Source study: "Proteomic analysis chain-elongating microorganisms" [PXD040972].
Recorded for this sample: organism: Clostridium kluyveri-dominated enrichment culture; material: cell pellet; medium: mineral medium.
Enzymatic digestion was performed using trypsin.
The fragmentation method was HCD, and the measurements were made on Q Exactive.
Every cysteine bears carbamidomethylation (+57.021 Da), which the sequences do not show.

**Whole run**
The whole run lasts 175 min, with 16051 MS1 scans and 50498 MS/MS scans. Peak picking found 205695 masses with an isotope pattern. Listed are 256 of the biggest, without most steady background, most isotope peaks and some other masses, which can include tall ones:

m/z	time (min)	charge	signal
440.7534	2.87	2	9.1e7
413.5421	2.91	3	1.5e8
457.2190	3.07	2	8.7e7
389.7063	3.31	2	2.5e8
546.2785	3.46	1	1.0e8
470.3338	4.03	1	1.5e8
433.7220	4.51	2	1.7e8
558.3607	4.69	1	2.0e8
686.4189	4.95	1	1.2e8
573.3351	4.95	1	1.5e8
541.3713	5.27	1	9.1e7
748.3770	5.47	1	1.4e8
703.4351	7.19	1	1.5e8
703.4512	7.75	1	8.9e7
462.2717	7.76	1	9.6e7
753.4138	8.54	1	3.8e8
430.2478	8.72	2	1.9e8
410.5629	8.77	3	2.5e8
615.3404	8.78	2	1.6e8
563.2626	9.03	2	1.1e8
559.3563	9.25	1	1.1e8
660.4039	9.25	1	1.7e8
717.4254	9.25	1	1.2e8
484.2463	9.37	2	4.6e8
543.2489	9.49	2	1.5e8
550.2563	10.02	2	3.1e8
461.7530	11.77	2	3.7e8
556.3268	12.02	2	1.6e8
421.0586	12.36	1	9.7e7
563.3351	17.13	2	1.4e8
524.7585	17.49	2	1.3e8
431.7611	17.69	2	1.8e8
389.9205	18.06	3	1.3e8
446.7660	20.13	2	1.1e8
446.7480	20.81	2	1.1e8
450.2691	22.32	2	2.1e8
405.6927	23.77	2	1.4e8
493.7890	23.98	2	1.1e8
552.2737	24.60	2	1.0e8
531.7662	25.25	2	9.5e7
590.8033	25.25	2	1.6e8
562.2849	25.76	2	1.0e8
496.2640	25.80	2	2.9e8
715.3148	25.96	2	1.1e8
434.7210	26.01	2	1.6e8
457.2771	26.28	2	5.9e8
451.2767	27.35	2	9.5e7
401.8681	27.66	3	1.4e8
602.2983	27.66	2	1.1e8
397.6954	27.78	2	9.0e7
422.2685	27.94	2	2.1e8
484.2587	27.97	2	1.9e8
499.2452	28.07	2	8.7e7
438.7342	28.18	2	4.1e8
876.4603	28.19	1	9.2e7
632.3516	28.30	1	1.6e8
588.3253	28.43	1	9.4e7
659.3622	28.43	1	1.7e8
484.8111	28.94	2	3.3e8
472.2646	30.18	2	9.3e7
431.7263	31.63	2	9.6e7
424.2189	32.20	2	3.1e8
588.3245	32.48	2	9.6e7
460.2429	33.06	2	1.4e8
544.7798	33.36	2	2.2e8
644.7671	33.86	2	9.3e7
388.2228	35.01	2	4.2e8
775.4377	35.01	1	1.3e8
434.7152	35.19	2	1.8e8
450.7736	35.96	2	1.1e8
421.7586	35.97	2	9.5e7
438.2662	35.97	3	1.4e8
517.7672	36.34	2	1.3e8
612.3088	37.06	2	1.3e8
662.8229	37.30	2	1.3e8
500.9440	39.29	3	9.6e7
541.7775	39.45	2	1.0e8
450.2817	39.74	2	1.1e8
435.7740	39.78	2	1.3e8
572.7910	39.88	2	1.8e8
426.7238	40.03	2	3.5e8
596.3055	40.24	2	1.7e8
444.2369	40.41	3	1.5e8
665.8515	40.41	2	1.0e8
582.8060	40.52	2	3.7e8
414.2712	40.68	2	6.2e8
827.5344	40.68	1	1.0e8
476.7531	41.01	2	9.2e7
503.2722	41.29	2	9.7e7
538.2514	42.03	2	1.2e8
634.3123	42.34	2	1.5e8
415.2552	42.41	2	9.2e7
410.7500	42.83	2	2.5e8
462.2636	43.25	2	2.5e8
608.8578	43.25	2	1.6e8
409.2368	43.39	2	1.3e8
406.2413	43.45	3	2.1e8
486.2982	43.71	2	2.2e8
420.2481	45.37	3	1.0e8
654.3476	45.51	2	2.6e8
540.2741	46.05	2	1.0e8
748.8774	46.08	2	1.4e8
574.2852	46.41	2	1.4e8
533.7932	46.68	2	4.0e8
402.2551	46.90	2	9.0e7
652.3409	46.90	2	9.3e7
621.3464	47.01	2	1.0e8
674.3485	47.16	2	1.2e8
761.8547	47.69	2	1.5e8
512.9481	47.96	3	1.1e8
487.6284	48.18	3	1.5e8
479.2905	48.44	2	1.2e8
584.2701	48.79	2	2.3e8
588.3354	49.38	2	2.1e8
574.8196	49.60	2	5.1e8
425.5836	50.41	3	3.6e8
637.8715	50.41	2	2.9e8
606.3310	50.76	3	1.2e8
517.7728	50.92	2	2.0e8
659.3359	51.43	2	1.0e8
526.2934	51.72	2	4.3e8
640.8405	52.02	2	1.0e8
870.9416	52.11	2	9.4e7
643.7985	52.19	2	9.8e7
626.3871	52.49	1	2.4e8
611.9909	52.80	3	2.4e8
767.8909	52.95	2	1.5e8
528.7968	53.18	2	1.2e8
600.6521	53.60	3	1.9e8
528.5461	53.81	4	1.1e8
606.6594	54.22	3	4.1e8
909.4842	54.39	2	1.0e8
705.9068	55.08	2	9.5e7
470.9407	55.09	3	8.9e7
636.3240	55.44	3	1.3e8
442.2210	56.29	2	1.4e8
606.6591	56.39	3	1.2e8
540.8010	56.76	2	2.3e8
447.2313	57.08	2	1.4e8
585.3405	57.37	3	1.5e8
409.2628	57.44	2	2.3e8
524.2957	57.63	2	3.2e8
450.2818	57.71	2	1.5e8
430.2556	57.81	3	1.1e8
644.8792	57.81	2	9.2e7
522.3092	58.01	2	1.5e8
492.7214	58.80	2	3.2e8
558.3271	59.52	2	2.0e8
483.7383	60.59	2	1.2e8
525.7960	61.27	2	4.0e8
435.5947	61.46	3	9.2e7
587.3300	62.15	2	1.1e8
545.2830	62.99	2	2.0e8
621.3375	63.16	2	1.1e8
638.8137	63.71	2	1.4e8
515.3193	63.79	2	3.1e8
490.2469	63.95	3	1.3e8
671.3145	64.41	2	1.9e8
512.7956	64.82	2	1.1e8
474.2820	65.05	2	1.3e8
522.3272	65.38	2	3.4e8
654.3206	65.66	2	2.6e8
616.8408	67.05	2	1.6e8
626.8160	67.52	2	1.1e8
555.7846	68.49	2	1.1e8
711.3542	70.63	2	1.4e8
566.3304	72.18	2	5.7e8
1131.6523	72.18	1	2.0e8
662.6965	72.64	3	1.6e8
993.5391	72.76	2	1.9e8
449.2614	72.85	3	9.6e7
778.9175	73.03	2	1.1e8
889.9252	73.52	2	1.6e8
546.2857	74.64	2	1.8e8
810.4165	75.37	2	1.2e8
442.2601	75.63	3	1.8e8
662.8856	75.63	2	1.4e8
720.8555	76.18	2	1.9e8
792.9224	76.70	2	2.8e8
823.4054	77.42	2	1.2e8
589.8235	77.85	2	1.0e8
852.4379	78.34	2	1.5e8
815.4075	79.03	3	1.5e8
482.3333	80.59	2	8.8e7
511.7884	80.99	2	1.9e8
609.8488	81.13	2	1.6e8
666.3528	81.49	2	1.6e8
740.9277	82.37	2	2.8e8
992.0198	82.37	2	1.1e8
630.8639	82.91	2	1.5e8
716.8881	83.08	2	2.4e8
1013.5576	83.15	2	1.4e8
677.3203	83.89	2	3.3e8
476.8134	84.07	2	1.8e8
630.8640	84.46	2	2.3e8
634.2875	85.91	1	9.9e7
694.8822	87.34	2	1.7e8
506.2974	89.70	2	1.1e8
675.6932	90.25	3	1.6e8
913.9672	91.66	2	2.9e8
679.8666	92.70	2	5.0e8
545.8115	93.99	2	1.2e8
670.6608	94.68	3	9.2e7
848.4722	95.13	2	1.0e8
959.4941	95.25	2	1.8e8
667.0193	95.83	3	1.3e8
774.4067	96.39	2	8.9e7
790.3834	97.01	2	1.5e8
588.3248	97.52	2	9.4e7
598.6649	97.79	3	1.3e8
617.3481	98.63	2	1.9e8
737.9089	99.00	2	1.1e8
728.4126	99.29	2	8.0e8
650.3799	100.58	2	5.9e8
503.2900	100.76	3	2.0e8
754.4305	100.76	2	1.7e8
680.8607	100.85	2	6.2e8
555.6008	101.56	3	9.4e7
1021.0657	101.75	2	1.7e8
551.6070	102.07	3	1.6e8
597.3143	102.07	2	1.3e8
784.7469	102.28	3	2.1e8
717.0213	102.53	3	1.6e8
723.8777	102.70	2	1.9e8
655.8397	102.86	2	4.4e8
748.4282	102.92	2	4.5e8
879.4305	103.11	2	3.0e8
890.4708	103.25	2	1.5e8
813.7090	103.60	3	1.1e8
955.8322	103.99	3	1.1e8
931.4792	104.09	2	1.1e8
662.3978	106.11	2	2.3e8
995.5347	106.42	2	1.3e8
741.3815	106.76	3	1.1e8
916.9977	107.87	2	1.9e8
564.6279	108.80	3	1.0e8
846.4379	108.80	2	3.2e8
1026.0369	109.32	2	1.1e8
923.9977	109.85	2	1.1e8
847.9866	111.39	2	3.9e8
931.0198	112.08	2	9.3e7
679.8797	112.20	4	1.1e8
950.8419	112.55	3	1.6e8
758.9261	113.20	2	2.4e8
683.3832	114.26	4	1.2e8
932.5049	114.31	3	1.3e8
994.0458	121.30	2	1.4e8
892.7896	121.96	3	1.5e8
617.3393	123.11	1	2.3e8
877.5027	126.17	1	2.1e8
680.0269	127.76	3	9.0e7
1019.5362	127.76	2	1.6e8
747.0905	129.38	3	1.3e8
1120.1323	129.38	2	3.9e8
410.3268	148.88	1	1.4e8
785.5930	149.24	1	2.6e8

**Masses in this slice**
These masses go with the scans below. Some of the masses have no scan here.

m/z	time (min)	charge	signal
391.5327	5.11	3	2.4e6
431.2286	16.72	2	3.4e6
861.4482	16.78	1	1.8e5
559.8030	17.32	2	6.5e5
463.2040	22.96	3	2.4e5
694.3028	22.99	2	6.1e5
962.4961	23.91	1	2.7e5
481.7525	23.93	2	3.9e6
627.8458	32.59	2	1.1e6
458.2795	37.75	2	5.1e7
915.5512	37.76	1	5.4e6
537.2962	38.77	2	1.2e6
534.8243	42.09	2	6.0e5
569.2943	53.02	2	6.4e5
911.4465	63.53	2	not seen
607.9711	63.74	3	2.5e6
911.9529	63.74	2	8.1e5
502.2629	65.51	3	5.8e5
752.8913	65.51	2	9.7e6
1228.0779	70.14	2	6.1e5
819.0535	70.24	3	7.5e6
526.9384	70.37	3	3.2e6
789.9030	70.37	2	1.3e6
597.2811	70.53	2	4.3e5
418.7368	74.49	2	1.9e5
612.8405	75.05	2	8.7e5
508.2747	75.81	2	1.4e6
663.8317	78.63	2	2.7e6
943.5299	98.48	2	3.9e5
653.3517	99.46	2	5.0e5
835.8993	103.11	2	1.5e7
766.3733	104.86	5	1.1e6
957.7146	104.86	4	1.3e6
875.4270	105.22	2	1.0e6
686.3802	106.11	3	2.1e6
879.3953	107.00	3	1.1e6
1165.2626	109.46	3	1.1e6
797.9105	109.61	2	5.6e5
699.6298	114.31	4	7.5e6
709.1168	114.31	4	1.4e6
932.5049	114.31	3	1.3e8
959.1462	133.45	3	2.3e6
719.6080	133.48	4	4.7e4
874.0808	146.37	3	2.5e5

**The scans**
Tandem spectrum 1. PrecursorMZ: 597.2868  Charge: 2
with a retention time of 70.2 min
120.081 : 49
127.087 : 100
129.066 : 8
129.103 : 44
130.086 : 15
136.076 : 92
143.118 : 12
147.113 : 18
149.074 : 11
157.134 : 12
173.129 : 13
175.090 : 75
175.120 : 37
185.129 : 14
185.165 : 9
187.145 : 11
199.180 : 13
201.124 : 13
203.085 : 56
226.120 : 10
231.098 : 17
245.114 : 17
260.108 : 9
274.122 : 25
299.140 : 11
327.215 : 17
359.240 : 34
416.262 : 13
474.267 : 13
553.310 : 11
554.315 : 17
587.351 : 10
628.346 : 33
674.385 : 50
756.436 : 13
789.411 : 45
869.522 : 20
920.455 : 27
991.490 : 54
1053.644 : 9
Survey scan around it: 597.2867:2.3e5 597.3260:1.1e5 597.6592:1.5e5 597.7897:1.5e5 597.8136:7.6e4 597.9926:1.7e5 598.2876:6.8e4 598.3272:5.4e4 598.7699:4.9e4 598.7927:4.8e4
Matched peaks:
- 175.090: a2
- 203.085: b2
- 991.490: y9
- 674.385: y6
- 789.411: y7
- 175.120: y1
- 359.240: y3
- 920.455: y8
- 274.122: b3
- 185.129: IA internal
- 474.267: y4
- 201.124: SL internal
- 173.129: SL-CO internal
- 157.134: IA-CO internal
- 587.351: y5
Proposed peptides:
1) AMAMDSLDIAR: near certain, 99%

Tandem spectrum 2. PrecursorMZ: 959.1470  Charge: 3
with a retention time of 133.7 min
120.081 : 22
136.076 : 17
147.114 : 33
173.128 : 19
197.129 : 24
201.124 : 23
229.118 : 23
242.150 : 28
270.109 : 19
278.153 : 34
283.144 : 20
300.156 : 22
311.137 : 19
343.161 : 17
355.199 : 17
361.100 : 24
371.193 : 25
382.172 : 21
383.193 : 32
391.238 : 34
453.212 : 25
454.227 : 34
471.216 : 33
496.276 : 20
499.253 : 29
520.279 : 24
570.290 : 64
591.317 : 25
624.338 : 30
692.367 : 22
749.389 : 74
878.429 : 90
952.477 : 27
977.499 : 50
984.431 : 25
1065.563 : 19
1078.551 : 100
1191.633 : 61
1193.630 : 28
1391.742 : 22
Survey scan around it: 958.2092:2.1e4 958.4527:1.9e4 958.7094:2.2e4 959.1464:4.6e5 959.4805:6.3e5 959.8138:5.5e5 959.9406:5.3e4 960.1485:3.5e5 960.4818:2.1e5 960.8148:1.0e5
Matched peaks:
- 1078.551: y10
- 878.429: y8
- 749.389: y7
- 570.290: b7
- 1191.633: y11
- 977.499: y9
- 391.238: y3
- 278.153: y2
- 147.114: y1
- 383.193: PDGL internal
- 624.338: PDGLIQ internal
- 499.253: b6
- 242.150: b3
- 1193.630: b13
- 952.477: b11
- 591.317: y5
- 371.193: b4
- 520.279: y4
- 201.124: SI internal
- 229.118: VE internal
- 1391.742: y13
- 300.156: AVE internal
- 692.367: y6
- 496.276: PDGLI internal
- 1065.563: b12
- 173.128: SI-CO internal
- 270.109: PDG internal
Proposed peptides:
1) AAVEAGAPDGLIQCMSILTVEGTAELMK: near certain, 99%

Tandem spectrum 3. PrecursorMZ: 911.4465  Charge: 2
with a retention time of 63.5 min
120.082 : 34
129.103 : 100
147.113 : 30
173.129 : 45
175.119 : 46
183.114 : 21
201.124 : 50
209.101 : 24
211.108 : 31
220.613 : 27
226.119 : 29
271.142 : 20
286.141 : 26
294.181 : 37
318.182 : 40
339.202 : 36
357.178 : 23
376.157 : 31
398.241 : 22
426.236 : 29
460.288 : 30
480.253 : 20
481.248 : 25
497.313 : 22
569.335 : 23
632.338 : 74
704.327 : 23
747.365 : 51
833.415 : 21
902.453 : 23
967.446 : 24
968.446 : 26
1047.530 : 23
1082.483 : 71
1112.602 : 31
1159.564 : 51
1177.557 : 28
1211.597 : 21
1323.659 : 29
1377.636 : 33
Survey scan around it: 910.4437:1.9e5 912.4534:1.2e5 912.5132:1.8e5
Matched peaks:
- 632.338: y6
- 1082.483: y10
- 747.365: y7
- 201.124: a2
- 175.119: y1
- 211.108: b2-H2O
- 460.288: y4
- 1323.659: y12
- 286.141: b3
- 968.446: y9 isotope
- 481.248: b5-H2O
- 967.446: y9
- 902.453: precursor-H2O++
- 271.142: GVN internal
Proposed peptides:
1) EVGVNLKDGYN(deam)GDLTAR: near certain, 99%

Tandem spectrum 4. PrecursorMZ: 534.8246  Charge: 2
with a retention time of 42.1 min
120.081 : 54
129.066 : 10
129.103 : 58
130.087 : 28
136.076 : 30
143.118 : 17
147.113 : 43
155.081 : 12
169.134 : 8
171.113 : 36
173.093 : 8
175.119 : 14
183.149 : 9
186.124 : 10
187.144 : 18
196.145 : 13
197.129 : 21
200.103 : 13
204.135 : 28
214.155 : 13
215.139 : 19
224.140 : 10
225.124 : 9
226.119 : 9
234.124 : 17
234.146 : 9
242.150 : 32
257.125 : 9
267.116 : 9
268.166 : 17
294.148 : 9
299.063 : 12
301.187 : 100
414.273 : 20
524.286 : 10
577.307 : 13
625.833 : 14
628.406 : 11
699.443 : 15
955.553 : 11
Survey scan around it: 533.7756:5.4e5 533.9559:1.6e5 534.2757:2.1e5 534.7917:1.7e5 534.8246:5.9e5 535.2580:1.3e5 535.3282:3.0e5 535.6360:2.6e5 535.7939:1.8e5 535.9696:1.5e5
Matched peaks:
- 301.187: y3
- 129.103: y1-H2O
- 147.113: y1
- 171.113: b2
- 242.150: b3
- 204.135: y2
- 130.087: y1-NH3
- 197.129: TI-H2O internal
- 414.273: y4
- 215.139: TI internal
- 187.144: TI-CO internal
- 143.118: a2
- 268.166: LPG internal
- 699.443: y7
- 200.103: AQ internal
- 214.155: a3
- 155.081: PG internal
- 628.406: y6
- 955.553: y10
- 186.124: y2-H2O
- 224.140: b3-H2O
- 524.286: b6-H2O
- 129.066: GA internal
- 257.125: GAQ internal
- 173.093: AT internal
Proposed peptides:
1) IGAQATILPGK: near certain, 99%

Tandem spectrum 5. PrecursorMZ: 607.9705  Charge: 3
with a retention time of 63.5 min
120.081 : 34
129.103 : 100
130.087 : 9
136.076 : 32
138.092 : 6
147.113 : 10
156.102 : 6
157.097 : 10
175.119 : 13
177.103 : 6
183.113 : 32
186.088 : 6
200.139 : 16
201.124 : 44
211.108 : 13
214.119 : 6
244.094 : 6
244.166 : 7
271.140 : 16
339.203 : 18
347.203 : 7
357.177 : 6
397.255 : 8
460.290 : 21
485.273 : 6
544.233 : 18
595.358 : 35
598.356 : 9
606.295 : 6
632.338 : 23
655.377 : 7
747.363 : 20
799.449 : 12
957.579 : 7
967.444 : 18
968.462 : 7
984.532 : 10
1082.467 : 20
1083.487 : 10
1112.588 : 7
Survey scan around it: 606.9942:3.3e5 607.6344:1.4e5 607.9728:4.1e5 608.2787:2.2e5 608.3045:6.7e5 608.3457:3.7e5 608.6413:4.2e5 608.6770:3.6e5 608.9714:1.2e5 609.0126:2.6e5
The same neutral mass as scan 3, in a different charge state and at about the same time. Recurring here: scan 3's y1, y4, y6, y7, y9 and y10.
Matched peaks:
- 201.124: a2
- 136.076: Y immonium
- 632.338: y6
- 460.290: y4
- 747.363: y7
- 1082.467: y10
- 967.444: y9
- 271.140: GVN internal
- 211.108: b2-H2O
- 175.119: y1
- 347.203: y3
Proposed peptides:
1) EVGVNLKDGYN(deam)GDLTAR: very likely, 90%

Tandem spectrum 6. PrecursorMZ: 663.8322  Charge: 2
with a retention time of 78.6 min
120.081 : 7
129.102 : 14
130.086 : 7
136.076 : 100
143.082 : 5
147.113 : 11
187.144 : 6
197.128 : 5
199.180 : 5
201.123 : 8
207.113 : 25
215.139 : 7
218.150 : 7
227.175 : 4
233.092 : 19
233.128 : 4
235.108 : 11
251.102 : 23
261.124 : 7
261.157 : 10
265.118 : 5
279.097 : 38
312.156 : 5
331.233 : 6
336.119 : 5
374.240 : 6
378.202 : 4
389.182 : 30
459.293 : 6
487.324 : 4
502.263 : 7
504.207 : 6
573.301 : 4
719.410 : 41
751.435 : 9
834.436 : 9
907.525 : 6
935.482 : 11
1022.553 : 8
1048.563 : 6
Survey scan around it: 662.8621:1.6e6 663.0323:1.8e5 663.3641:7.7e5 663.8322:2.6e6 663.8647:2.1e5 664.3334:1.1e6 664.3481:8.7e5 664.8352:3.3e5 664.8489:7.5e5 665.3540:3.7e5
Matched peaks:
- 136.076: Y immonium
- 719.410: y6
- 279.097: b2
- 389.182: PYQ internal
- 251.102: a2
- 129.102: y1-H2O
- 935.482: y8
- 147.113: y1
- 834.436: y7
- 201.123: y2-NH3
- 502.263: PYQI internal
- 261.124: PY internal
- 130.086: y1-NH3
- 218.150: y2
- 215.139: LT internal
- 187.144: LT-CO internal
- 459.293: y4
- 331.233: y3
- 504.207: DPYQ internal
- 1048.563: y9
- 197.128: LT-H2O internal
- 233.128: PY-CO internal
- 573.301: y10-H2O++
Proposed peptides:
1) YDLTDPYQIAK: near certain, 99%

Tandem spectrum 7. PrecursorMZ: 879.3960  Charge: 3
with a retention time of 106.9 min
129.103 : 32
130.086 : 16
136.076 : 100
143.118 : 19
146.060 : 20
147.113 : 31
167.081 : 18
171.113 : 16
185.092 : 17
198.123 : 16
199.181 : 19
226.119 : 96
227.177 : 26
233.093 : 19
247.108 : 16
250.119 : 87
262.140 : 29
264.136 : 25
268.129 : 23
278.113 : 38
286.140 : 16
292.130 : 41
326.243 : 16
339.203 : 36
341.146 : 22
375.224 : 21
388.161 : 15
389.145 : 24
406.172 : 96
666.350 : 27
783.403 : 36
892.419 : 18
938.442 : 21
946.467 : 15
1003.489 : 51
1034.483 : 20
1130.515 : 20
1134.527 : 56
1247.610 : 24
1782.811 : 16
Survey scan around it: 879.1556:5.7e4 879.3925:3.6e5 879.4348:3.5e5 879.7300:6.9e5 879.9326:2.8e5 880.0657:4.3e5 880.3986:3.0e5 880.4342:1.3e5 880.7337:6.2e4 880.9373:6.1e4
Matched peaks:
- 136.076: Y immonium
- 406.172: b3
- 250.119: a2
- 292.130: YQ internal
- 278.113: b2
- 129.103: y1-H2O
- 147.113: y1
- 262.140: y2
- 666.350: y5
- 264.136: YQ-CO internal
- 389.145: b3-NH3
- 268.129: PST-H2O internal
- 375.224: y3
- 1130.515: y9
- 1034.483: y18++
- 167.081: PS-H2O internal
- 185.092: PS internal
- 130.086: y1-NH3
- 286.140: PST internal
- 1782.811: y15
- 388.161: b3-H2O
Proposed peptides:
1) NYQYPSTPSISHMFAMDYQLDK: very likely, 90%

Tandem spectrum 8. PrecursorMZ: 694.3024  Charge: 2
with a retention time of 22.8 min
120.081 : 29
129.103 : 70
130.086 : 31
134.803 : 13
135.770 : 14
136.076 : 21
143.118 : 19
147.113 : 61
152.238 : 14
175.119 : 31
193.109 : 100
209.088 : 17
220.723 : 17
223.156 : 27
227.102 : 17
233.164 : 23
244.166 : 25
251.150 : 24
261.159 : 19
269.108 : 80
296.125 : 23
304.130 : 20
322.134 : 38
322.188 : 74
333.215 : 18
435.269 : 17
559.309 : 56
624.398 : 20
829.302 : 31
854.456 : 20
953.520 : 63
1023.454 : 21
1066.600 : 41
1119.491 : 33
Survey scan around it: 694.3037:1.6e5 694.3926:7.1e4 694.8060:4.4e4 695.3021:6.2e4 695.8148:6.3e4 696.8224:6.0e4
Matched peaks:
- 269.108: b2
- 129.103: y1-H2O
- 147.113: y1
- 559.309: y5
- 322.134: b3-H2O
- 1119.491: y10
- 829.302: b7
- 130.086: y1-NH3
- 333.215: y3
Proposed peptides:
1) HMANMDEPESVK: very likely, 85%

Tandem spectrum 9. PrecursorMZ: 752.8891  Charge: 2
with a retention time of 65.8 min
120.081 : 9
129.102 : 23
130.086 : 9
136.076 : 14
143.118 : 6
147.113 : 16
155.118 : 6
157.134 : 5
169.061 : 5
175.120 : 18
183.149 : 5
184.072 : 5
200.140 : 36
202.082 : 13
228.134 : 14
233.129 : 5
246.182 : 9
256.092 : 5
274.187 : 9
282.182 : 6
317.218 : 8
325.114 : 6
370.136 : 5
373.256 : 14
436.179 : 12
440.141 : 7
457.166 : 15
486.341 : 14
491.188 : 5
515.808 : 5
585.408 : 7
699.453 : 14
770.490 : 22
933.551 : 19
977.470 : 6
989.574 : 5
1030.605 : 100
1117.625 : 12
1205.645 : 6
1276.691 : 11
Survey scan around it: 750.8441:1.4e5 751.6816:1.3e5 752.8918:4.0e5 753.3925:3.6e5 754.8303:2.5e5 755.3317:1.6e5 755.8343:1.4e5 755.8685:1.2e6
Matched peaks:
- 1030.605: y9
- 770.490: y7
- 933.551: y8
- 175.120: y1
- 457.166: b5-H2O
- 699.453: y6
- 136.076: Y immonium
- 373.256: y3
- 486.341: y4
- 202.082: SN internal
- 1117.625: y10
- 274.187: y2
- 585.408: y5
- 169.061: b2-H2O
- 184.072: SN-H2O internal
- 256.092: b3-H2O
- 370.136: b4-H2O
- 515.808: y9++
Proposed peptides:
1) EGSNSPYANVIVVR: near certain, 99%

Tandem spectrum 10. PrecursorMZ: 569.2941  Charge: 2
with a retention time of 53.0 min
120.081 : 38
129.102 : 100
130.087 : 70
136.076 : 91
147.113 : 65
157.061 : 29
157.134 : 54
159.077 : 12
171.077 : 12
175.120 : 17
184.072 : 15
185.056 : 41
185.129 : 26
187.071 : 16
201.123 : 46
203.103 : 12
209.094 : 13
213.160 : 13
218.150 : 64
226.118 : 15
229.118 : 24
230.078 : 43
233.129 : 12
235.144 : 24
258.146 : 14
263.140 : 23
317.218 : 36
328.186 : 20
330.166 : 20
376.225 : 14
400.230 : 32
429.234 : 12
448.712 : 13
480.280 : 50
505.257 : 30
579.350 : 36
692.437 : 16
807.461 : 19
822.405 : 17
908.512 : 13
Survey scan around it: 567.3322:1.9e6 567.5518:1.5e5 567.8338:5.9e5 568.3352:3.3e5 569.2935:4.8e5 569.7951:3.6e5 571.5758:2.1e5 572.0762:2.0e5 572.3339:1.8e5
Matched peaks:
- 129.102: y1-H2O
- 136.076: Y immonium
- 130.087: y1-NH3
- 147.113: y1
- 218.150: y2
- 480.280: y4
- 201.123: y2-NH3
- 230.078: b2
- 317.218: y3
- 579.350: y5
- 235.144: VY-CO internal
- 229.118: DL internal
- 263.140: VY internal
- 330.166: TDL internal
- 328.186: DLV internal
- 807.461: y7
- 692.437: y6
- 376.225: LVY internal
- 213.160: LV internal
- 908.512: y8
- 429.234: TDLV internal
Proposed peptides:
1) NN(deam)TDLVYVAK: likely, 80%
2) N(deam)NTDLVYVAK: long shot, 20%
The doubt is over which residue is modified.

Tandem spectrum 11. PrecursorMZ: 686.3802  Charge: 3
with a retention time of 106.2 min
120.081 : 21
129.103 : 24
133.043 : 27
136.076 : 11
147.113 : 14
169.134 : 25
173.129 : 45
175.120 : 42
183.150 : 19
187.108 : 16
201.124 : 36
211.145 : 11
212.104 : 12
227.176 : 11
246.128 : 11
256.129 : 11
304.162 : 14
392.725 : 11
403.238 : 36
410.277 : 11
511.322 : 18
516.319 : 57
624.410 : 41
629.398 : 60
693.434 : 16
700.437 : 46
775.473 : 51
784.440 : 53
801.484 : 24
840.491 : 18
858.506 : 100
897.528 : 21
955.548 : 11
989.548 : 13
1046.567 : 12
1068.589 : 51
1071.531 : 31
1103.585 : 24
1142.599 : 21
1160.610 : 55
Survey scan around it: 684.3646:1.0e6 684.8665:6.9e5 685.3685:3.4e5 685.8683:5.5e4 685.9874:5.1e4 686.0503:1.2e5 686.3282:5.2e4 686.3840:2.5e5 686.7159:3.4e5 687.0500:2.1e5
Matched peaks: nothing assigned
Proposed peptides: unidentified

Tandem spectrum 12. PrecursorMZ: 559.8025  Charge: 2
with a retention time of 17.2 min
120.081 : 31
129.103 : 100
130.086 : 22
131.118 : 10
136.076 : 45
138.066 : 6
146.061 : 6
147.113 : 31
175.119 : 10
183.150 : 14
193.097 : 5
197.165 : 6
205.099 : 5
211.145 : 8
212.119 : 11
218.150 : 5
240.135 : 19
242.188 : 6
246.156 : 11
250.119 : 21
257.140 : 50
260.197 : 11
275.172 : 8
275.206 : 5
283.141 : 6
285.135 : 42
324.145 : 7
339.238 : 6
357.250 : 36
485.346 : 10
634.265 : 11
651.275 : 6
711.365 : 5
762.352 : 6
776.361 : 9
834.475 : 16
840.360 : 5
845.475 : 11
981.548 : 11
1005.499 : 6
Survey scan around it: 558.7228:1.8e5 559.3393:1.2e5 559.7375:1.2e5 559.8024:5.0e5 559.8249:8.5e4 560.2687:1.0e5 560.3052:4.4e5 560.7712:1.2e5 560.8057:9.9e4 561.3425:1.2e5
Matched peaks:
- 129.103: y1-H2O
- 257.140: a2
- 136.076: Y immonium
- 285.135: b2
- 357.250: y3
- 120.081: F immonium
- 147.113: y1
- 130.086: y1-NH3
- 834.475: y7
- 183.150: PL-CO internal
- 981.548: y8
- 634.265: b5
- 260.197: y2
- 485.346: y4
- 211.145: PL internal
- 324.145: b3-H2O
- 762.352: b6
- 242.188: y2-H2O
- 339.238: y3-H2O
- 205.099: FG internal
Proposed peptides:
1) HFGYEKPLK: near certain, 99%

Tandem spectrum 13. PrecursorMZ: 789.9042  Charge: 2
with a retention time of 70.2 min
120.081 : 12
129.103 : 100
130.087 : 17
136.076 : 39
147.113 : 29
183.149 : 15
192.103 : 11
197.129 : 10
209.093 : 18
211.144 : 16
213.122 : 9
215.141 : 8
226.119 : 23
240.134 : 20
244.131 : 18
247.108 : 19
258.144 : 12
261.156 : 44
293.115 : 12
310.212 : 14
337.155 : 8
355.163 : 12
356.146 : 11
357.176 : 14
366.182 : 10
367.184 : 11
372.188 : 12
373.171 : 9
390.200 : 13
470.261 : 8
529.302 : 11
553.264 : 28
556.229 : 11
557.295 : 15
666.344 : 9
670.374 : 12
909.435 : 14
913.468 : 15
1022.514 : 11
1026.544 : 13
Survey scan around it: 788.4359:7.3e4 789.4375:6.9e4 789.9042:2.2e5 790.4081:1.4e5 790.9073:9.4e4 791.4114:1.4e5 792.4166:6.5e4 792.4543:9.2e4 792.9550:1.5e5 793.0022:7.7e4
Matched peaks:
- 129.103: y1-H2O
- 261.156: y2
- 136.076: Y immonium
- 147.113: y1
- 553.264: y4
- 240.134: b2-H2O
- 244.131: y2-NH3
- 130.087: y1-NH3
- 557.295: b5
- 913.468: b8
- 357.176: LNE internal
- 909.435: y7
- 1026.544: b9
- 390.200: y3
- 355.163: b3-H2O
- 258.144: b2
- 293.115: YE internal
- 372.188: y3-H2O
- 670.374: b6
- 1022.514: y8
- 529.302: a5
- 356.146: b3-NH3
- 373.171: b3
- 666.344: y5
- 470.261: LLNE internal
Proposed peptides:
1) KEDALLNEIYENK: near certain, 99%

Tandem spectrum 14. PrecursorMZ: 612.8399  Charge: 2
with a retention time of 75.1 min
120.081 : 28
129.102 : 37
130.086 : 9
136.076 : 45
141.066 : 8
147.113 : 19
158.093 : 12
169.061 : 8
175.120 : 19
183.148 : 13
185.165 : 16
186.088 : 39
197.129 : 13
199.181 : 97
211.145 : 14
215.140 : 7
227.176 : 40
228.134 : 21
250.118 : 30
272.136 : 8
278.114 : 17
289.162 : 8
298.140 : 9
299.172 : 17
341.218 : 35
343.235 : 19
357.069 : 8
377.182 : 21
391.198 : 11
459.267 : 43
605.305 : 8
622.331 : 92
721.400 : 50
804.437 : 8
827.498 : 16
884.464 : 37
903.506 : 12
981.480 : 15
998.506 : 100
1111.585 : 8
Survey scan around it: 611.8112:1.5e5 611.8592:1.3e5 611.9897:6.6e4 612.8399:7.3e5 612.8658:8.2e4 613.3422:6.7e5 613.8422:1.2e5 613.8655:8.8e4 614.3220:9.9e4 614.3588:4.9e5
Matched peaks:
- 998.506: y9
- 199.181: a2
- 622.331: y6
- 721.400: y7
- 136.076: Y immonium
- 459.267: y5
- 227.176: b2
- 884.464: y8
- 341.218: b3
- 250.118: NY-CO internal
- 377.182: NYV internal
- 228.134: IN internal
- 175.120: y1
- 278.114: NY internal
- 981.480: y9-NH3
- 158.093: y1-NH3
- 391.198: INY internal
- 1111.585: y10
- 289.162: y3
- 272.136: y3-NH3
- 605.305: y6-NH3
Proposed peptides:
1) IINYVYGLGGR: near certain, 99%

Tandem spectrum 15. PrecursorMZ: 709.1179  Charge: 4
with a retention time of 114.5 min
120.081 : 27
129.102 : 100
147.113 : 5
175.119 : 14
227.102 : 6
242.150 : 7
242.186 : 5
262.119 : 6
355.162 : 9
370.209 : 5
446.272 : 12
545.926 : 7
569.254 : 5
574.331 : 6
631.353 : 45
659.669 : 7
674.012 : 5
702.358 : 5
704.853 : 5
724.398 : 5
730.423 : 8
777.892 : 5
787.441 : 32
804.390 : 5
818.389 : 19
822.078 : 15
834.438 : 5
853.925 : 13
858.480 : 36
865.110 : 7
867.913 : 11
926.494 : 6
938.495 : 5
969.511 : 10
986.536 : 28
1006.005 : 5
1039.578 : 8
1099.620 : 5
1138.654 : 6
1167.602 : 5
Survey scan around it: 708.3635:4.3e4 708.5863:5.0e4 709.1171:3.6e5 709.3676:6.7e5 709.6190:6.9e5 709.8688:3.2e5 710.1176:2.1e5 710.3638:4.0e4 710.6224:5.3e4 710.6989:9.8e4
Matched peaks: nothing assigned
Proposed peptides: unknown

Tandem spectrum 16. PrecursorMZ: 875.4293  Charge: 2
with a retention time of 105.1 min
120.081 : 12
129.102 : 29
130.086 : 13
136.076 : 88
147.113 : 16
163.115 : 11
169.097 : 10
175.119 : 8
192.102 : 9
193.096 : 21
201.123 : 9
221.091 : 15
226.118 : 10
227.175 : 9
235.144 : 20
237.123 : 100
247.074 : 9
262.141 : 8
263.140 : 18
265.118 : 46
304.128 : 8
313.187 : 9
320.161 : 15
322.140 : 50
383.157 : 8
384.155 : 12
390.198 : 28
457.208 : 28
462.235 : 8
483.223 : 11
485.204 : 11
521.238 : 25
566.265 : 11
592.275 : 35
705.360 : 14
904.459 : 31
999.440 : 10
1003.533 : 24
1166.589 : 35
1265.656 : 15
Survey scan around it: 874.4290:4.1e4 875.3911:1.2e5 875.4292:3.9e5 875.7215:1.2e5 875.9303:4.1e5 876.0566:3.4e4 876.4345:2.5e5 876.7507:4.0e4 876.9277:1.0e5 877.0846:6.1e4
Matched peaks:
- 237.123: a2
- 136.076: Y immonium
- 322.140: b3
- 265.118: b2
- 592.275: y6
- 1166.589: y11
- 904.459: y9
- 129.102: y1-H2O
- 390.198: y4
- 457.208: a4
- 521.238: y5
- 1003.533: y10
- 193.096: YG-CO internal
- 235.144: YV-CO internal
- 263.140: YV internal
- 147.113: y1
- 221.091: YG internal
- 320.161: GYV internal
- 1265.656: y12
- 705.360: y7
- 130.086: y1-NH3
- 384.155: YGY internal
- 485.204: b4
- 483.223: YGYV internal
- 566.265: b5-H2O
- 313.187: AQI internal
- 304.128: b3-H2O
- 262.141: y2
- 462.235: YVAQ internal
Proposed peptides:
1) TYGYVYVAQIAMGADK: near certain, 99%

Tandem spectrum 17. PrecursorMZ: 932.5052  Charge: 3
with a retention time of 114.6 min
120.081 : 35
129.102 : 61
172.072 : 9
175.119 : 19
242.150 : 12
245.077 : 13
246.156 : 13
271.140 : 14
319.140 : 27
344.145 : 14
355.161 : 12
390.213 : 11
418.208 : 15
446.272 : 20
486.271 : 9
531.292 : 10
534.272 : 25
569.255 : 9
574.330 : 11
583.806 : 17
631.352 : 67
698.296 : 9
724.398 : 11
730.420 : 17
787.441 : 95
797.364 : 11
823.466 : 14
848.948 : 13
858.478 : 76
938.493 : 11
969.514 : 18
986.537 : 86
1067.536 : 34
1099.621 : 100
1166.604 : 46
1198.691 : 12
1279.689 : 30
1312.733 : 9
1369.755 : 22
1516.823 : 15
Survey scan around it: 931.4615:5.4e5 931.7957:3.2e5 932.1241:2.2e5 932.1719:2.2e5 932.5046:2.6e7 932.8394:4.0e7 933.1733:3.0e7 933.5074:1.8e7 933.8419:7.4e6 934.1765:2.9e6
Matched peaks:
- 1099.621: y11
- 787.441: y8
- 986.537: y10
- 858.478: y9
- 631.352: y6
- 1166.604: b11
- 120.081: F immonium
- 1067.536: b10
- 1279.689: b12
- 319.140: FGN internal
- 534.272: b10++
- 1369.755: y14
- 446.272: y4
- 175.119: y1
- 969.514: b18++
- 583.806: b11++
- 730.420: y7
- 418.208: FGNV internal
- 1516.823: y15
- 823.466: b8
- 344.145: VDE internal
- 271.140: GNV internal
- 245.077: DE internal
- 848.948: b16++
- 246.156: y2
- 1198.691: y12
- 355.161: PEQ internal
- 242.150: b3
- 724.398: b7
- 938.493: b9
- 574.330: y5
- 172.072: GN internal
- 1312.733: y13
- 569.255: PEQVD internal
- 698.296: PEQVDE internal
Proposed peptides:
1) AGIKPEQVDEVIFGNVIQAGVGQSLAR: near certain, 99%

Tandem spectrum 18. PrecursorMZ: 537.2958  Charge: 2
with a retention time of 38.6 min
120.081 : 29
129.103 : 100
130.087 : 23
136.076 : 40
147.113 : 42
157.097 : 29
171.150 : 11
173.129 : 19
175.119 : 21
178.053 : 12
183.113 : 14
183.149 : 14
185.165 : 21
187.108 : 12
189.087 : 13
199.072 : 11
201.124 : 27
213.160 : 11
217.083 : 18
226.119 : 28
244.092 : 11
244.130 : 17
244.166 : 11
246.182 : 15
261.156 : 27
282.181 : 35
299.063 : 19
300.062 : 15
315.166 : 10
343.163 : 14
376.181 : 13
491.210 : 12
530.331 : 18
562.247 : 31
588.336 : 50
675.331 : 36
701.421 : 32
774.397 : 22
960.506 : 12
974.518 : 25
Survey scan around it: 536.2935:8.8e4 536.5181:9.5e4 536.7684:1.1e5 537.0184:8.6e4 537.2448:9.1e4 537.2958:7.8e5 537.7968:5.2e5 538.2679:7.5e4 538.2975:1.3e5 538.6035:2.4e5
Matched peaks:
- 129.103: y1-H2O
- 147.113: y1
- 675.331: y6
- 282.181: b3-H2O
- 562.247: y5
- 261.156: y2
- 201.124: b2
- 130.087: y1-NH3
- 774.397: y7
- 173.129: a2
- 244.130: y2-NH3
- 183.113: b2-H2O
- 376.181: y3
- 960.506: y9
- 491.210: y4
Proposed peptides:
1) ISVVIADDNK: near certain, 99%

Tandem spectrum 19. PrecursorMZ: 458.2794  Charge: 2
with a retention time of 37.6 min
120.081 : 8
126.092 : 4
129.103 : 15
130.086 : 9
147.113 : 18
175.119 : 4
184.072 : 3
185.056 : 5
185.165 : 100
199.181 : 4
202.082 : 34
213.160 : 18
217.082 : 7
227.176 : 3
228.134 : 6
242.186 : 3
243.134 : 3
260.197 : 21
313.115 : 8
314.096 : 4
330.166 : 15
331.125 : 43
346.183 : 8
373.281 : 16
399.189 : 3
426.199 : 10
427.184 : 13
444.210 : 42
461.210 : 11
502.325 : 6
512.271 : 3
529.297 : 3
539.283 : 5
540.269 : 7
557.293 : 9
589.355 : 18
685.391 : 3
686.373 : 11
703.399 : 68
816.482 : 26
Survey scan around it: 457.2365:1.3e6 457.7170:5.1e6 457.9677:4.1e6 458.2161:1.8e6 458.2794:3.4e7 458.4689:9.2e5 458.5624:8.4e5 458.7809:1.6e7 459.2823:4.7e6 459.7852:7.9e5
Matched peaks:
- 185.165: a2
- 703.399: y6
- 331.125: NSE internal
- 444.210: LNSE internal
- 202.082: NS internal
- 816.482: y7
- 260.197: y2
- 147.113: y1
- 213.160: b2
- 589.355: y5
- 373.281: y3
- 330.166: SEL internal
- 129.103: y1-H2O
- 686.373: y6-NH3
- 130.086: y1-NH3
- 313.115: NSE-H2O internal
- 217.082: SE internal
- 228.134: LN internal
- 502.325: y4
- 199.181: LI-CO internal
- 242.186: y2-H2O
- 243.134: EL internal
- 227.176: LI internal
- 184.072: NS-H2O internal
- 685.391: y6-H2O
Proposed peptides:
1) VLNSELIK: near certain, 99%

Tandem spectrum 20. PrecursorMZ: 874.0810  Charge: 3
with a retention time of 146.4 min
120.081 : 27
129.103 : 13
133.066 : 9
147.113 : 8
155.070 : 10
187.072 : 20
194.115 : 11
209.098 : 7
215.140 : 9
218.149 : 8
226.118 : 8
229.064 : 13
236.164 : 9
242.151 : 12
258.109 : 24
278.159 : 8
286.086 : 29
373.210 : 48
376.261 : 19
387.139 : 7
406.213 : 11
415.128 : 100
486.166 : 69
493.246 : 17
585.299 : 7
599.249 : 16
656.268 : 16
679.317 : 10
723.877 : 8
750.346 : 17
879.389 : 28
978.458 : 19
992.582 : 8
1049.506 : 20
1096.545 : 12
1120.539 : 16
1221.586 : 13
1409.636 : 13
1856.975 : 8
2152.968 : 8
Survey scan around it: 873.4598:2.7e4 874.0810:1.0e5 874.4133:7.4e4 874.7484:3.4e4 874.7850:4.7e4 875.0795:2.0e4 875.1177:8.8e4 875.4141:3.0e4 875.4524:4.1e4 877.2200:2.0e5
Matched peaks:
- 415.128: b4
- 486.166: b5
- 286.086: b3
- 879.389: y8
- 258.109: GEA internal
- 1049.506: y10
- 187.072: GE internal
- 978.458: y9
- 493.246: y4
- 750.346: y7
- 599.249: b6
- 656.268: b7
- 1120.539: y11
- 229.064: b2
- 1221.586: y12
- 1409.636: y14
- 129.103: y1-H2O
- 242.151: AIG internal
- 406.213: y3
- 679.317: y6
- 215.140: TI internal
- 147.113: y1
Proposed peptides:
1) MN(-nh3)GEAIGVIETIGMTAAVEAADSCVK: likely, 70%

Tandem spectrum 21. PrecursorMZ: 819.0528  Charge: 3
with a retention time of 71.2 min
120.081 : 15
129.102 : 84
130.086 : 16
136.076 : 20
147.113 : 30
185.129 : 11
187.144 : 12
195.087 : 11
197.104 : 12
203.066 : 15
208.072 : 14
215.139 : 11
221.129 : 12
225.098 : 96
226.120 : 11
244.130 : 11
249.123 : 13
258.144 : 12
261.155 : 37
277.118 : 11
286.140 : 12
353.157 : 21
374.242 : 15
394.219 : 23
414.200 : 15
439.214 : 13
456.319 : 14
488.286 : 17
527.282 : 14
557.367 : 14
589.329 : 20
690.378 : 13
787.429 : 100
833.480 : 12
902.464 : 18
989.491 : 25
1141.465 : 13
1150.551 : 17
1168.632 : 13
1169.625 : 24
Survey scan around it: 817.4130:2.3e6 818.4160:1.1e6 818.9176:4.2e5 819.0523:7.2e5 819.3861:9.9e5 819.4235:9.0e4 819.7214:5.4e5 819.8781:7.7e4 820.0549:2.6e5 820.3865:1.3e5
Matched peaks:
- 787.429: y7
- 129.102: y1-H2O
- 261.155: y2
- 147.113: y1
- 989.491: y9
- 394.219: y7++
- 589.329: y5
- 902.464: y8
- 488.286: y4
- 1150.551: b10
- 130.086: y1-NH3
- 374.242: y3
- 120.081: F immonium
- 203.066: SD internal
- 414.200: PTTN internal
- 527.282: PTTNI internal
- 557.367: b5
- 456.319: b4
- 249.123: TF internal
- 690.378: y6
- 833.480: b7
- 221.129: TF-CO internal
- 187.144: IT-CO internal
- 244.130: y2-NH3
- 215.139: IT internal
- 277.118: FE internal
Proposed peptides:
1) KITLTFESDDNDSSDPTTNINK: near certain, 99%

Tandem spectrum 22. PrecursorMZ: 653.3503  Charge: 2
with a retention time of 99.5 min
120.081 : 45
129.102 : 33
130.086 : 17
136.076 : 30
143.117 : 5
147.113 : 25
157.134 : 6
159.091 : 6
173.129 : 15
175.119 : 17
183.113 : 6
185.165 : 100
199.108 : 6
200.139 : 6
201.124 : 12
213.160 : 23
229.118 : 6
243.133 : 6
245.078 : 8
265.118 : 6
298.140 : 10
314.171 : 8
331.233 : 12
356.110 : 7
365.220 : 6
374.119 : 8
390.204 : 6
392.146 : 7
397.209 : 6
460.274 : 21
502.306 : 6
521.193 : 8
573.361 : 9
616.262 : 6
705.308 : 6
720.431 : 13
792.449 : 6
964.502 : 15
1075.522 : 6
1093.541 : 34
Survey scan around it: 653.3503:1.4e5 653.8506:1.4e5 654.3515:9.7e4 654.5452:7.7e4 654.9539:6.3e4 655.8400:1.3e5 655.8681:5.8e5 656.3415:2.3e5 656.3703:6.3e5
Matched peaks:
- 185.165: a2
- 120.081: F immonium
- 1093.541: y9
- 129.102: y1-H2O
- 147.113: y1
- 213.160: b2
- 460.274: y4
- 130.086: y1-NH3
- 964.502: y8
- 720.431: y6
- 201.124: VE-CO internal
- 331.233: y3
- 573.361: y5
- 314.171: IEA internal
- 374.119: EDE internal
- 245.078: ED internal
- 356.110: EDE-H2O internal
- 392.146: DEF internal
- 390.204: EFI internal
- 1075.522: y9-H2O
- 243.133: IE internal
- 229.118: VE internal
Proposed peptides:
1) LVEDEFIEALK: near certain, 99%

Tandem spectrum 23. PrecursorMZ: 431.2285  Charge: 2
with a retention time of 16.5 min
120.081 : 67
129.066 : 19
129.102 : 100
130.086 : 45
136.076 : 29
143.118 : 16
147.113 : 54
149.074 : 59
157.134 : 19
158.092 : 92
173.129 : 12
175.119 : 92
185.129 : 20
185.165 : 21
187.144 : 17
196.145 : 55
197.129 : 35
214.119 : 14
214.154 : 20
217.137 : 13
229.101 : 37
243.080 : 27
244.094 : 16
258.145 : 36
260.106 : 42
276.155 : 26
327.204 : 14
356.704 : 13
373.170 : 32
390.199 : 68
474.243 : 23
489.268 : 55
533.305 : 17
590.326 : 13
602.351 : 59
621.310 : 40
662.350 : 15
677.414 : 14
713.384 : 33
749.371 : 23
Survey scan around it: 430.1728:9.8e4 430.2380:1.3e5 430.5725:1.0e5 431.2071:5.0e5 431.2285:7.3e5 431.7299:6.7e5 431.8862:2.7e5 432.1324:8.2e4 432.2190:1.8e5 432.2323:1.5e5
Matched peaks:
- 129.102: y1-H2O
- 390.199: y3
- 602.351: y5
- 489.268: y4
- 147.113: y1
- 130.086: y1-NH3
- 260.106: b2
- 258.145: y2-H2O
- 713.384: y6-NH3
- 373.170: y3-NH3
- 243.080: b2-NH3
- 276.155: y2
- 327.204: IVN internal
- 356.704: y6-H2O++
Proposed peptides:
1) MQIVNEK: near certain, 98%

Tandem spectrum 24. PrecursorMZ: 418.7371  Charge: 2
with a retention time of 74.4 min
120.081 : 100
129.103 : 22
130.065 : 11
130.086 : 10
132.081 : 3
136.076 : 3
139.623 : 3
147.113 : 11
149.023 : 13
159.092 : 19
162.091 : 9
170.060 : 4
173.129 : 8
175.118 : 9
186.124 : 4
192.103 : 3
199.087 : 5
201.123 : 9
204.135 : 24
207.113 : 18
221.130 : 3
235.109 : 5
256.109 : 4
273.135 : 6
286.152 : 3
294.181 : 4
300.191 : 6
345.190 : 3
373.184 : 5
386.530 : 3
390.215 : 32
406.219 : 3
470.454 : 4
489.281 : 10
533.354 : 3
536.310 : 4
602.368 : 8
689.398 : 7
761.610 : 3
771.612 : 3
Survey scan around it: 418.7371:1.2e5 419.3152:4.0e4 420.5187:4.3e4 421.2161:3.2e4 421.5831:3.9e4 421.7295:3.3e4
Matched peaks:
- 120.081: F immonium
- 390.215: y3
- 204.135: y2
- 129.103: y1-H2O
- 159.092: W immonium
- 207.113: a2
- 147.113: y1
- 489.281: y4
- 130.086: y1-NH3
- 201.123: SI internal
- 173.129: SI-CO internal
- 602.368: y5
- 689.398: y6
- 300.191: SIV internal
- 235.109: b2
- 373.184: y3-NH3
- 186.124: y2-H2O
Proposed peptides:
1) FSIVWGK: near certain, 99%

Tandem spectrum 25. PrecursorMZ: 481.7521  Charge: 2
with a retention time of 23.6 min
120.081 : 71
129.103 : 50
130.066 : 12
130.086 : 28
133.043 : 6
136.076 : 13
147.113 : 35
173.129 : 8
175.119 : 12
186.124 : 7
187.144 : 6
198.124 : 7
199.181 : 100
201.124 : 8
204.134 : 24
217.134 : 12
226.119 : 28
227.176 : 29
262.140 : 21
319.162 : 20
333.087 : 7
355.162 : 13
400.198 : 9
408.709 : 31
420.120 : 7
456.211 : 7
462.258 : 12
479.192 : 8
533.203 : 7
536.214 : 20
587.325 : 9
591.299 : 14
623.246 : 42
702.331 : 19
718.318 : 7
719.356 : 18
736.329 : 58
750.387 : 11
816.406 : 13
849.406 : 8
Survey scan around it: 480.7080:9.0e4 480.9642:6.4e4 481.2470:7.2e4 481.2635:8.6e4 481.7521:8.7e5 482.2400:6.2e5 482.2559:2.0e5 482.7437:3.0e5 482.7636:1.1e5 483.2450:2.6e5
Matched peaks:
- 199.181: a2
- 736.329: y7
- 129.103: y1-H2O
- 623.246: y6
- 147.113: y1
- 227.176: b2
- 130.086: y1-NH3
- 204.134: y2
- 536.214: y5
- 319.162: y3
- 201.124: LS internal
- 849.406: y8
- 173.129: LS-CO internal
- 479.192: y4
- 333.087: GCN(deam) internal
- 420.120: SGCN(deam) internal
- 186.124: y2-H2O
- 718.318: y7-H2O
- 133.043: C(cam) immonium
Proposed peptides:
1) IILSGCN(deam)GK: near certain, 99%

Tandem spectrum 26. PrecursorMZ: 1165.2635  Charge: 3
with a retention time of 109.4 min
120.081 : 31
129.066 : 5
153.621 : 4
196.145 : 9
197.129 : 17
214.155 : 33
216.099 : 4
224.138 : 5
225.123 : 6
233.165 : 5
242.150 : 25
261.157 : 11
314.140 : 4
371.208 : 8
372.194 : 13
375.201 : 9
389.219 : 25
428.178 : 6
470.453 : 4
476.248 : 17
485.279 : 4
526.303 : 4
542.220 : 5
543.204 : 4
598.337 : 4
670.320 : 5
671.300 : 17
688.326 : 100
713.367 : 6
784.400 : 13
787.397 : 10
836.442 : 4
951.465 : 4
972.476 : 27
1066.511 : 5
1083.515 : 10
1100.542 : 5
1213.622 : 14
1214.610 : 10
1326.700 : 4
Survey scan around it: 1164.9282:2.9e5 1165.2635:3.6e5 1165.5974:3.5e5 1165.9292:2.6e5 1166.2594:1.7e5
Matched peaks:
- 688.326: y6
- 214.155: a2
- 120.081: F immonium
- 972.476: y9
- 242.150: b2
- 389.219: b3
- 197.129: VP internal
- 671.300: y6-NH3
- 476.248: y4
- 1213.622: y11
- 784.400: b7-NH3
- 372.194: b3-NH3
- 261.157: y2
- 787.397: y7
- 1083.515: y10-NH3
- 375.201: y3
- 371.208: b3-H2O
- 225.123: b2-NH3
- 713.367: b6-NH3
- 428.178: PDTN internal
- 1100.542: y10
- 670.320: y6-H2O
- 224.138: b2-H2O
- 542.220: PDTNN internal
- 216.099: NT internal
- 598.337: b5-H2O
- 485.279: b4-NH3
- 1326.700: y12
Proposed peptides:
1) QLFLNNASIEQEHLNSINTILQGQVPDTNNK picked at isotope +1: very likely, 85%

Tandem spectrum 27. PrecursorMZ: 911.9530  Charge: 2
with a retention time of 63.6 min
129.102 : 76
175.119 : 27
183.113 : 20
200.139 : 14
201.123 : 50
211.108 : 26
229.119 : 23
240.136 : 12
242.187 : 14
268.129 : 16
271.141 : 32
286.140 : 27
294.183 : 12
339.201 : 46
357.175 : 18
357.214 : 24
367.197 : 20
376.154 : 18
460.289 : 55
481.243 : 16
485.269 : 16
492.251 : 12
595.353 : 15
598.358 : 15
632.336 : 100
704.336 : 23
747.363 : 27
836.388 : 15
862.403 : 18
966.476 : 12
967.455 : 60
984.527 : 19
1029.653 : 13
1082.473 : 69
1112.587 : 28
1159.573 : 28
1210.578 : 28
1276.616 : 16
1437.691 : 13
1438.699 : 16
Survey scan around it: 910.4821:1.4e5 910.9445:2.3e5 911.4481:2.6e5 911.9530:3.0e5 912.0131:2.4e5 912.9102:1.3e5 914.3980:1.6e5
Matched peaks:
- 632.336: y6
- 1082.473: y10
- 967.455: y9
- 460.289: y4
- 201.123: a2
- 271.141: GVN internal
- 1210.578: y11
- 175.119: y1
- 747.363: y7
- 286.140: b3
- 211.108: b2-H2O
- 357.214: LKD internal
- 229.119: b2
- 367.197: b4-H2O
- 481.243: b5-H2O
- 1438.699: y13 isotope
- 268.129: b3-H2O
- 242.187: LK internal
- 1437.691: y13
Proposed peptides:
1) EVGVNLKDGYN(deam)GDLTAR picked at isotope +1: likely, 80%

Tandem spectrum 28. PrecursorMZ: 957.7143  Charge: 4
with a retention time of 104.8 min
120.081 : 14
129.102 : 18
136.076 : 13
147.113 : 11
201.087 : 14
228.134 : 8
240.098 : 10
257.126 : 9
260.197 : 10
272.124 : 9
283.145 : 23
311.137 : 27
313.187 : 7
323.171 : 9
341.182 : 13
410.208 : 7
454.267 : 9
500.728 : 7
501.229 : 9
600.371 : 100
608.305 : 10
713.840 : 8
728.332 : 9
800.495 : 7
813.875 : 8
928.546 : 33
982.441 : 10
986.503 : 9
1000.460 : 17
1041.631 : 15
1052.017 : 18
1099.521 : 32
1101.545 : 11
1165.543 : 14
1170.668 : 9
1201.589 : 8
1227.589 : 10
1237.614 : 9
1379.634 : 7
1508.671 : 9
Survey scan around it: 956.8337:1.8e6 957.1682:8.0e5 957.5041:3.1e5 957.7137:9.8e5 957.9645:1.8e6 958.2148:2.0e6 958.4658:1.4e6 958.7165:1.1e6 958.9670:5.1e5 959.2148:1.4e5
Matched peaks:
- 600.371: y6
- 928.546: y10
- 1099.521: b11
- 1052.017: y20++
- 129.102: y1-H2O
- 1000.460: b10
- 1041.631: y11
- 120.081: F immonium
- 201.087: AE internal
- 341.182: PGSV internal
- 1101.545: y21++
- 147.113: y1
- 260.197: y2
- 1227.589: b12
- 982.441: b10-H2O
- 986.503: y19++
- 257.126: QQ internal
- 728.332: b6
- 1170.668: y12
- 454.267: PGSVI internal
- 272.124: AEA internal
- 501.229: NEKE internal
- 228.134: VQ internal
- 1201.589: y23++
- 713.840: b14++
- 813.875: b16++
- 500.728: b10++
- 800.495: y8
Proposed peptides:
1) DKHAFEGGSAVQQAEAVMADEDNEKEIGASIPGSVIK: very likely, 90%

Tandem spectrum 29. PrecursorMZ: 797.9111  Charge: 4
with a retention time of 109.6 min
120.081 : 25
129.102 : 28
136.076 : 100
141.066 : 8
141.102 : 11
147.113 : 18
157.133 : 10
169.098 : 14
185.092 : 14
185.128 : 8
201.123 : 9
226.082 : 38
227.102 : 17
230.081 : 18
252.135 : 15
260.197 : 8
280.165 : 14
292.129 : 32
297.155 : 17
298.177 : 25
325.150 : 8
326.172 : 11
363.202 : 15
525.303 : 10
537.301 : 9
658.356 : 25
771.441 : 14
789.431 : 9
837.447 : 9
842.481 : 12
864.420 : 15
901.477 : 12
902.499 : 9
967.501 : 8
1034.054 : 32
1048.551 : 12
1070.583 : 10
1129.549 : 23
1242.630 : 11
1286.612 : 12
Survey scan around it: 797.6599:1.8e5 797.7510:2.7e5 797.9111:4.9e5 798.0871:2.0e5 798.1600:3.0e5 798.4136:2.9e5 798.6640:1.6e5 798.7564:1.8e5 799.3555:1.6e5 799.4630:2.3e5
Matched peaks:
- 136.076: Y immonium
- 292.129: b3
- 129.102: y1-H2O
- 120.081: F immonium
- 658.356: PGKDIF internal
- 1129.549: y9
- 147.113: y1
- 864.420: y15++
- 901.477: b9
- 1048.551: b10
- 326.172: LDP internal
- 1242.630: y10
- 837.447: y7
- 537.301: y4
- 260.197: y2
Proposed peptides:
1) AGYVPGKDIFIALDPASTEIYEDGKYNLK picked at isotope +1: very likely, 90%

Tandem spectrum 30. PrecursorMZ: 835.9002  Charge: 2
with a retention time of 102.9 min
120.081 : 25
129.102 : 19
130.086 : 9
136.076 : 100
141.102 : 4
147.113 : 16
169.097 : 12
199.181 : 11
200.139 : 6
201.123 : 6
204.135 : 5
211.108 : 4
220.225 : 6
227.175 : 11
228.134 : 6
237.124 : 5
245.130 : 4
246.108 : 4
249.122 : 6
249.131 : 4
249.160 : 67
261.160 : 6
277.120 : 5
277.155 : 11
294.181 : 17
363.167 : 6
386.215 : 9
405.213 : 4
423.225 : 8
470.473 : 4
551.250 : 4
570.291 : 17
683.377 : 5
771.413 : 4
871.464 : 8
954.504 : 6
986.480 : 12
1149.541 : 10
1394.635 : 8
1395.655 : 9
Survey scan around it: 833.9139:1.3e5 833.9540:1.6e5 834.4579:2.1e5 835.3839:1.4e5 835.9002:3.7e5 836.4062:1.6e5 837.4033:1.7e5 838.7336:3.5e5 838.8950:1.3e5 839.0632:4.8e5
Matched peaks:
- 136.076: Y immonium
- 249.160: a2
- 120.081: F immonium
- 129.102: y1-H2O
- 294.181: y2
- 570.291: y4
- 147.113: y1
- 986.480: y8
- 277.155: b2
- 1149.541: y9
- 130.086: y1-NH3
- 1394.635: y12
- 423.225: y3
- 871.464: y7
- 201.123: IS internal
- 261.160: IF internal
- 249.122: FE-CO internal
- 277.120: FE internal
- 683.377: y5
- 405.213: y3-H2O
- 246.108: SGT internal
Proposed peptides:
1) YISGTYDTSIFEFK: near certain, 99%

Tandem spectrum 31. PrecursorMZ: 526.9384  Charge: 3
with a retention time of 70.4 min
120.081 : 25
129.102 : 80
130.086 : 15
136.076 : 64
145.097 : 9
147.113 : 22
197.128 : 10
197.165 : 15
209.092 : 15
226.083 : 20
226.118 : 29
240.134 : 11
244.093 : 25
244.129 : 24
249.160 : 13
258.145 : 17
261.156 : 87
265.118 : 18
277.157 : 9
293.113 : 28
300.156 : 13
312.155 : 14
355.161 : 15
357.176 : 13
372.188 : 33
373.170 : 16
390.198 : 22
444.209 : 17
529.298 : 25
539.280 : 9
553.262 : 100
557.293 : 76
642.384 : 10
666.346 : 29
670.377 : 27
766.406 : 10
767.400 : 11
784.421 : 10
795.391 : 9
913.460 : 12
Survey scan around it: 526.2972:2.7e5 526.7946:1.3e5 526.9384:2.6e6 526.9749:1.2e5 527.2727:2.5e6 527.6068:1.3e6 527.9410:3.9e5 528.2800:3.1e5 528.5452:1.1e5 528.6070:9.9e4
The same neutral mass as scan 13, in a different charge state and at about the same time. The peaks in common include that scan's b5, b6, b8, y1, y2, y3, y4 and y5.
Matched peaks:
- 553.262: y4
- 261.156: y2
- 129.102: y1-H2O
- 557.293: b5
- 136.076: Y immonium
- 372.188: y3-H2O
- 666.346: y5
- 293.113: YE internal
- 670.377: b6
- 529.298: a5
- 244.093: NE internal
- 244.129: y2-NH3
- 390.198: y3
- 147.113: y1
- 226.083: NE-H2O internal
- 265.118: YE-CO internal
- 444.209: b4
- 258.145: b2
- 373.170: b3
- 355.161: b3-H2O
- 130.086: y1-NH3
- 300.156: DAL internal
- 357.176: LNE internal
- 249.160: IY-CO internal
- 913.460: b8
- 240.134: b2-H2O
- 767.400: b7-NH3
- 642.384: a6
- 784.421: b7
- 766.406: b7-H2O
- 539.280: b5-H2O
- 795.391: y6
- 277.157: IY internal
Proposed peptides:
1) KEDALLNEIYENK: near certain, 99%

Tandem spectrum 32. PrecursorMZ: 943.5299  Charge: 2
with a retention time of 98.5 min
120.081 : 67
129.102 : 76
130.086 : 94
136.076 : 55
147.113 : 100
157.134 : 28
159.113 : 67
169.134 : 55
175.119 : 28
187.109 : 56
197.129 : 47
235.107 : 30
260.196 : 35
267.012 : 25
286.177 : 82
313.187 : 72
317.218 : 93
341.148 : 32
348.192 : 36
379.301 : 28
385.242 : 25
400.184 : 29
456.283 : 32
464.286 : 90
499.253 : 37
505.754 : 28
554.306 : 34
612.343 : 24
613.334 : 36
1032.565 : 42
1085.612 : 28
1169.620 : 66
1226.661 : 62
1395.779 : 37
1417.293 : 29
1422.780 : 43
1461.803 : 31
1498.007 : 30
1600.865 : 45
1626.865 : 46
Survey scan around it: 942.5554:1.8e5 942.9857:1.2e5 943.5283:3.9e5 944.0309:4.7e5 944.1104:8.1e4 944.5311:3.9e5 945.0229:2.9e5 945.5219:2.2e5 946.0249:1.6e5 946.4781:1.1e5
Matched peaks:
- 147.113: y1
- 130.086: y1-NH3
- 317.218: y3
- 464.286: y4
- 286.177: b3
- 129.102: y1-H2O
- 120.081: F immonium
- 159.113: a2
- 1169.620: b11
- 1226.661: b12
- 187.109: b2
- 169.134: PV-CO internal
- 197.129: PV internal
- 1626.865: b16
- 1600.865: y15
- 1422.780: b14
- 1032.565: y10
- 260.196: y2
- 456.283: b5
- 385.242: b4
Proposed peptides:
1) SVVVALREPSMGPVFGIK: near certain, 99%

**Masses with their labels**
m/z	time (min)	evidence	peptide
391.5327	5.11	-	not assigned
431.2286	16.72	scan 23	MQIVNEK
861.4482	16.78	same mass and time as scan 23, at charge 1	MQIVNEK
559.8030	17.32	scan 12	HFGYEKPLK
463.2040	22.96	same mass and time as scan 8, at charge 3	HMANMDEPESVK
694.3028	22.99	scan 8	HMANMDEPESVK
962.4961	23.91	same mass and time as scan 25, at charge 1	IILSGCN(deam)GK
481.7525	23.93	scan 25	IILSGCN(deam)GK
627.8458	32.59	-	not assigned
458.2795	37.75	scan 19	VLNSELIK
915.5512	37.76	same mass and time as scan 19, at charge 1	VLNSELIK
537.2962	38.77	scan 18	ISVVIADDNK
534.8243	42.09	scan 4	IGAQATILPGK
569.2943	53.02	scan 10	NN(deam)TDLVYVAK (site uncertain)
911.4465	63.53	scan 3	EVGVNLKDGYN(deam)GDLTAR
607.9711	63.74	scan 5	EVGVNLKDGYN(deam)GDLTAR
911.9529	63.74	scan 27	EVGVNLKDGYN(deam)GDLTAR picked at isotope +1 (uncertain)
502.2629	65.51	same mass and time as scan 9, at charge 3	EGSNSPYANVIVVR
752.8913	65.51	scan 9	EGSNSPYANVIVVR
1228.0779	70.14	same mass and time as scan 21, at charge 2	KITLTFESDDNDSSDPTTNINK
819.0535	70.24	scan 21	KITLTFESDDNDSSDPTTNINK
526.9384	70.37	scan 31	KEDALLNEIYENK
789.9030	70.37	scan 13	KEDALLNEIYENK
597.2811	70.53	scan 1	AMAMDSLDIAR
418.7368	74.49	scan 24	FSIVWGK
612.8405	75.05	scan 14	IINYVYGLGGR
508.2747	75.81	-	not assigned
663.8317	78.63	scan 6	YDLTDPYQIAK
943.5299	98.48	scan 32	SVVVALREPSMGPVFGIK
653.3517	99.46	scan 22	LVEDEFIEALK
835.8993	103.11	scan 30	YISGTYDTSIFEFK
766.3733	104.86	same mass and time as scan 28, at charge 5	DKHAFEGGSAVQQAEAVMADEDNEKEIGASIPGSVIK
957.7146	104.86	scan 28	DKHAFEGGSAVQQAEAVMADEDNEKEIGASIPGSVIK
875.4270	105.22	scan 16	TYGYVYVAQIAMGADK
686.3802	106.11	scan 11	not assigned
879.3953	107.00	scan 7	NYQYPSTPSISHMFAMDYQLDK
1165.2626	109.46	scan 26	QLFLNNASIEQEHLNSINTILQGQVPDTNNK picked at isotope +1
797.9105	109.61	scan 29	AGYVPGKDIFIALDPASTEIYEDGKYNLK picked at isotope +1
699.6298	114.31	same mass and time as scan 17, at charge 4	AGIKPEQVDEVIFGNVIQAGVGQSLAR
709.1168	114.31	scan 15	not assigned
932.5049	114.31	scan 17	AGIKPEQVDEVIFGNVIQAGVGQSLAR
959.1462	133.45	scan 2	AAVEAGAPDGLIQCMSILTVEGTAELMK
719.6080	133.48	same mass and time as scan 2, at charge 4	AAVEAGAPDGLIQCMSILTVEGTAELMK
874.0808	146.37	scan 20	MN(-nh3)GEAIGVIETIGMTAAVEAADSCVK (uncertain)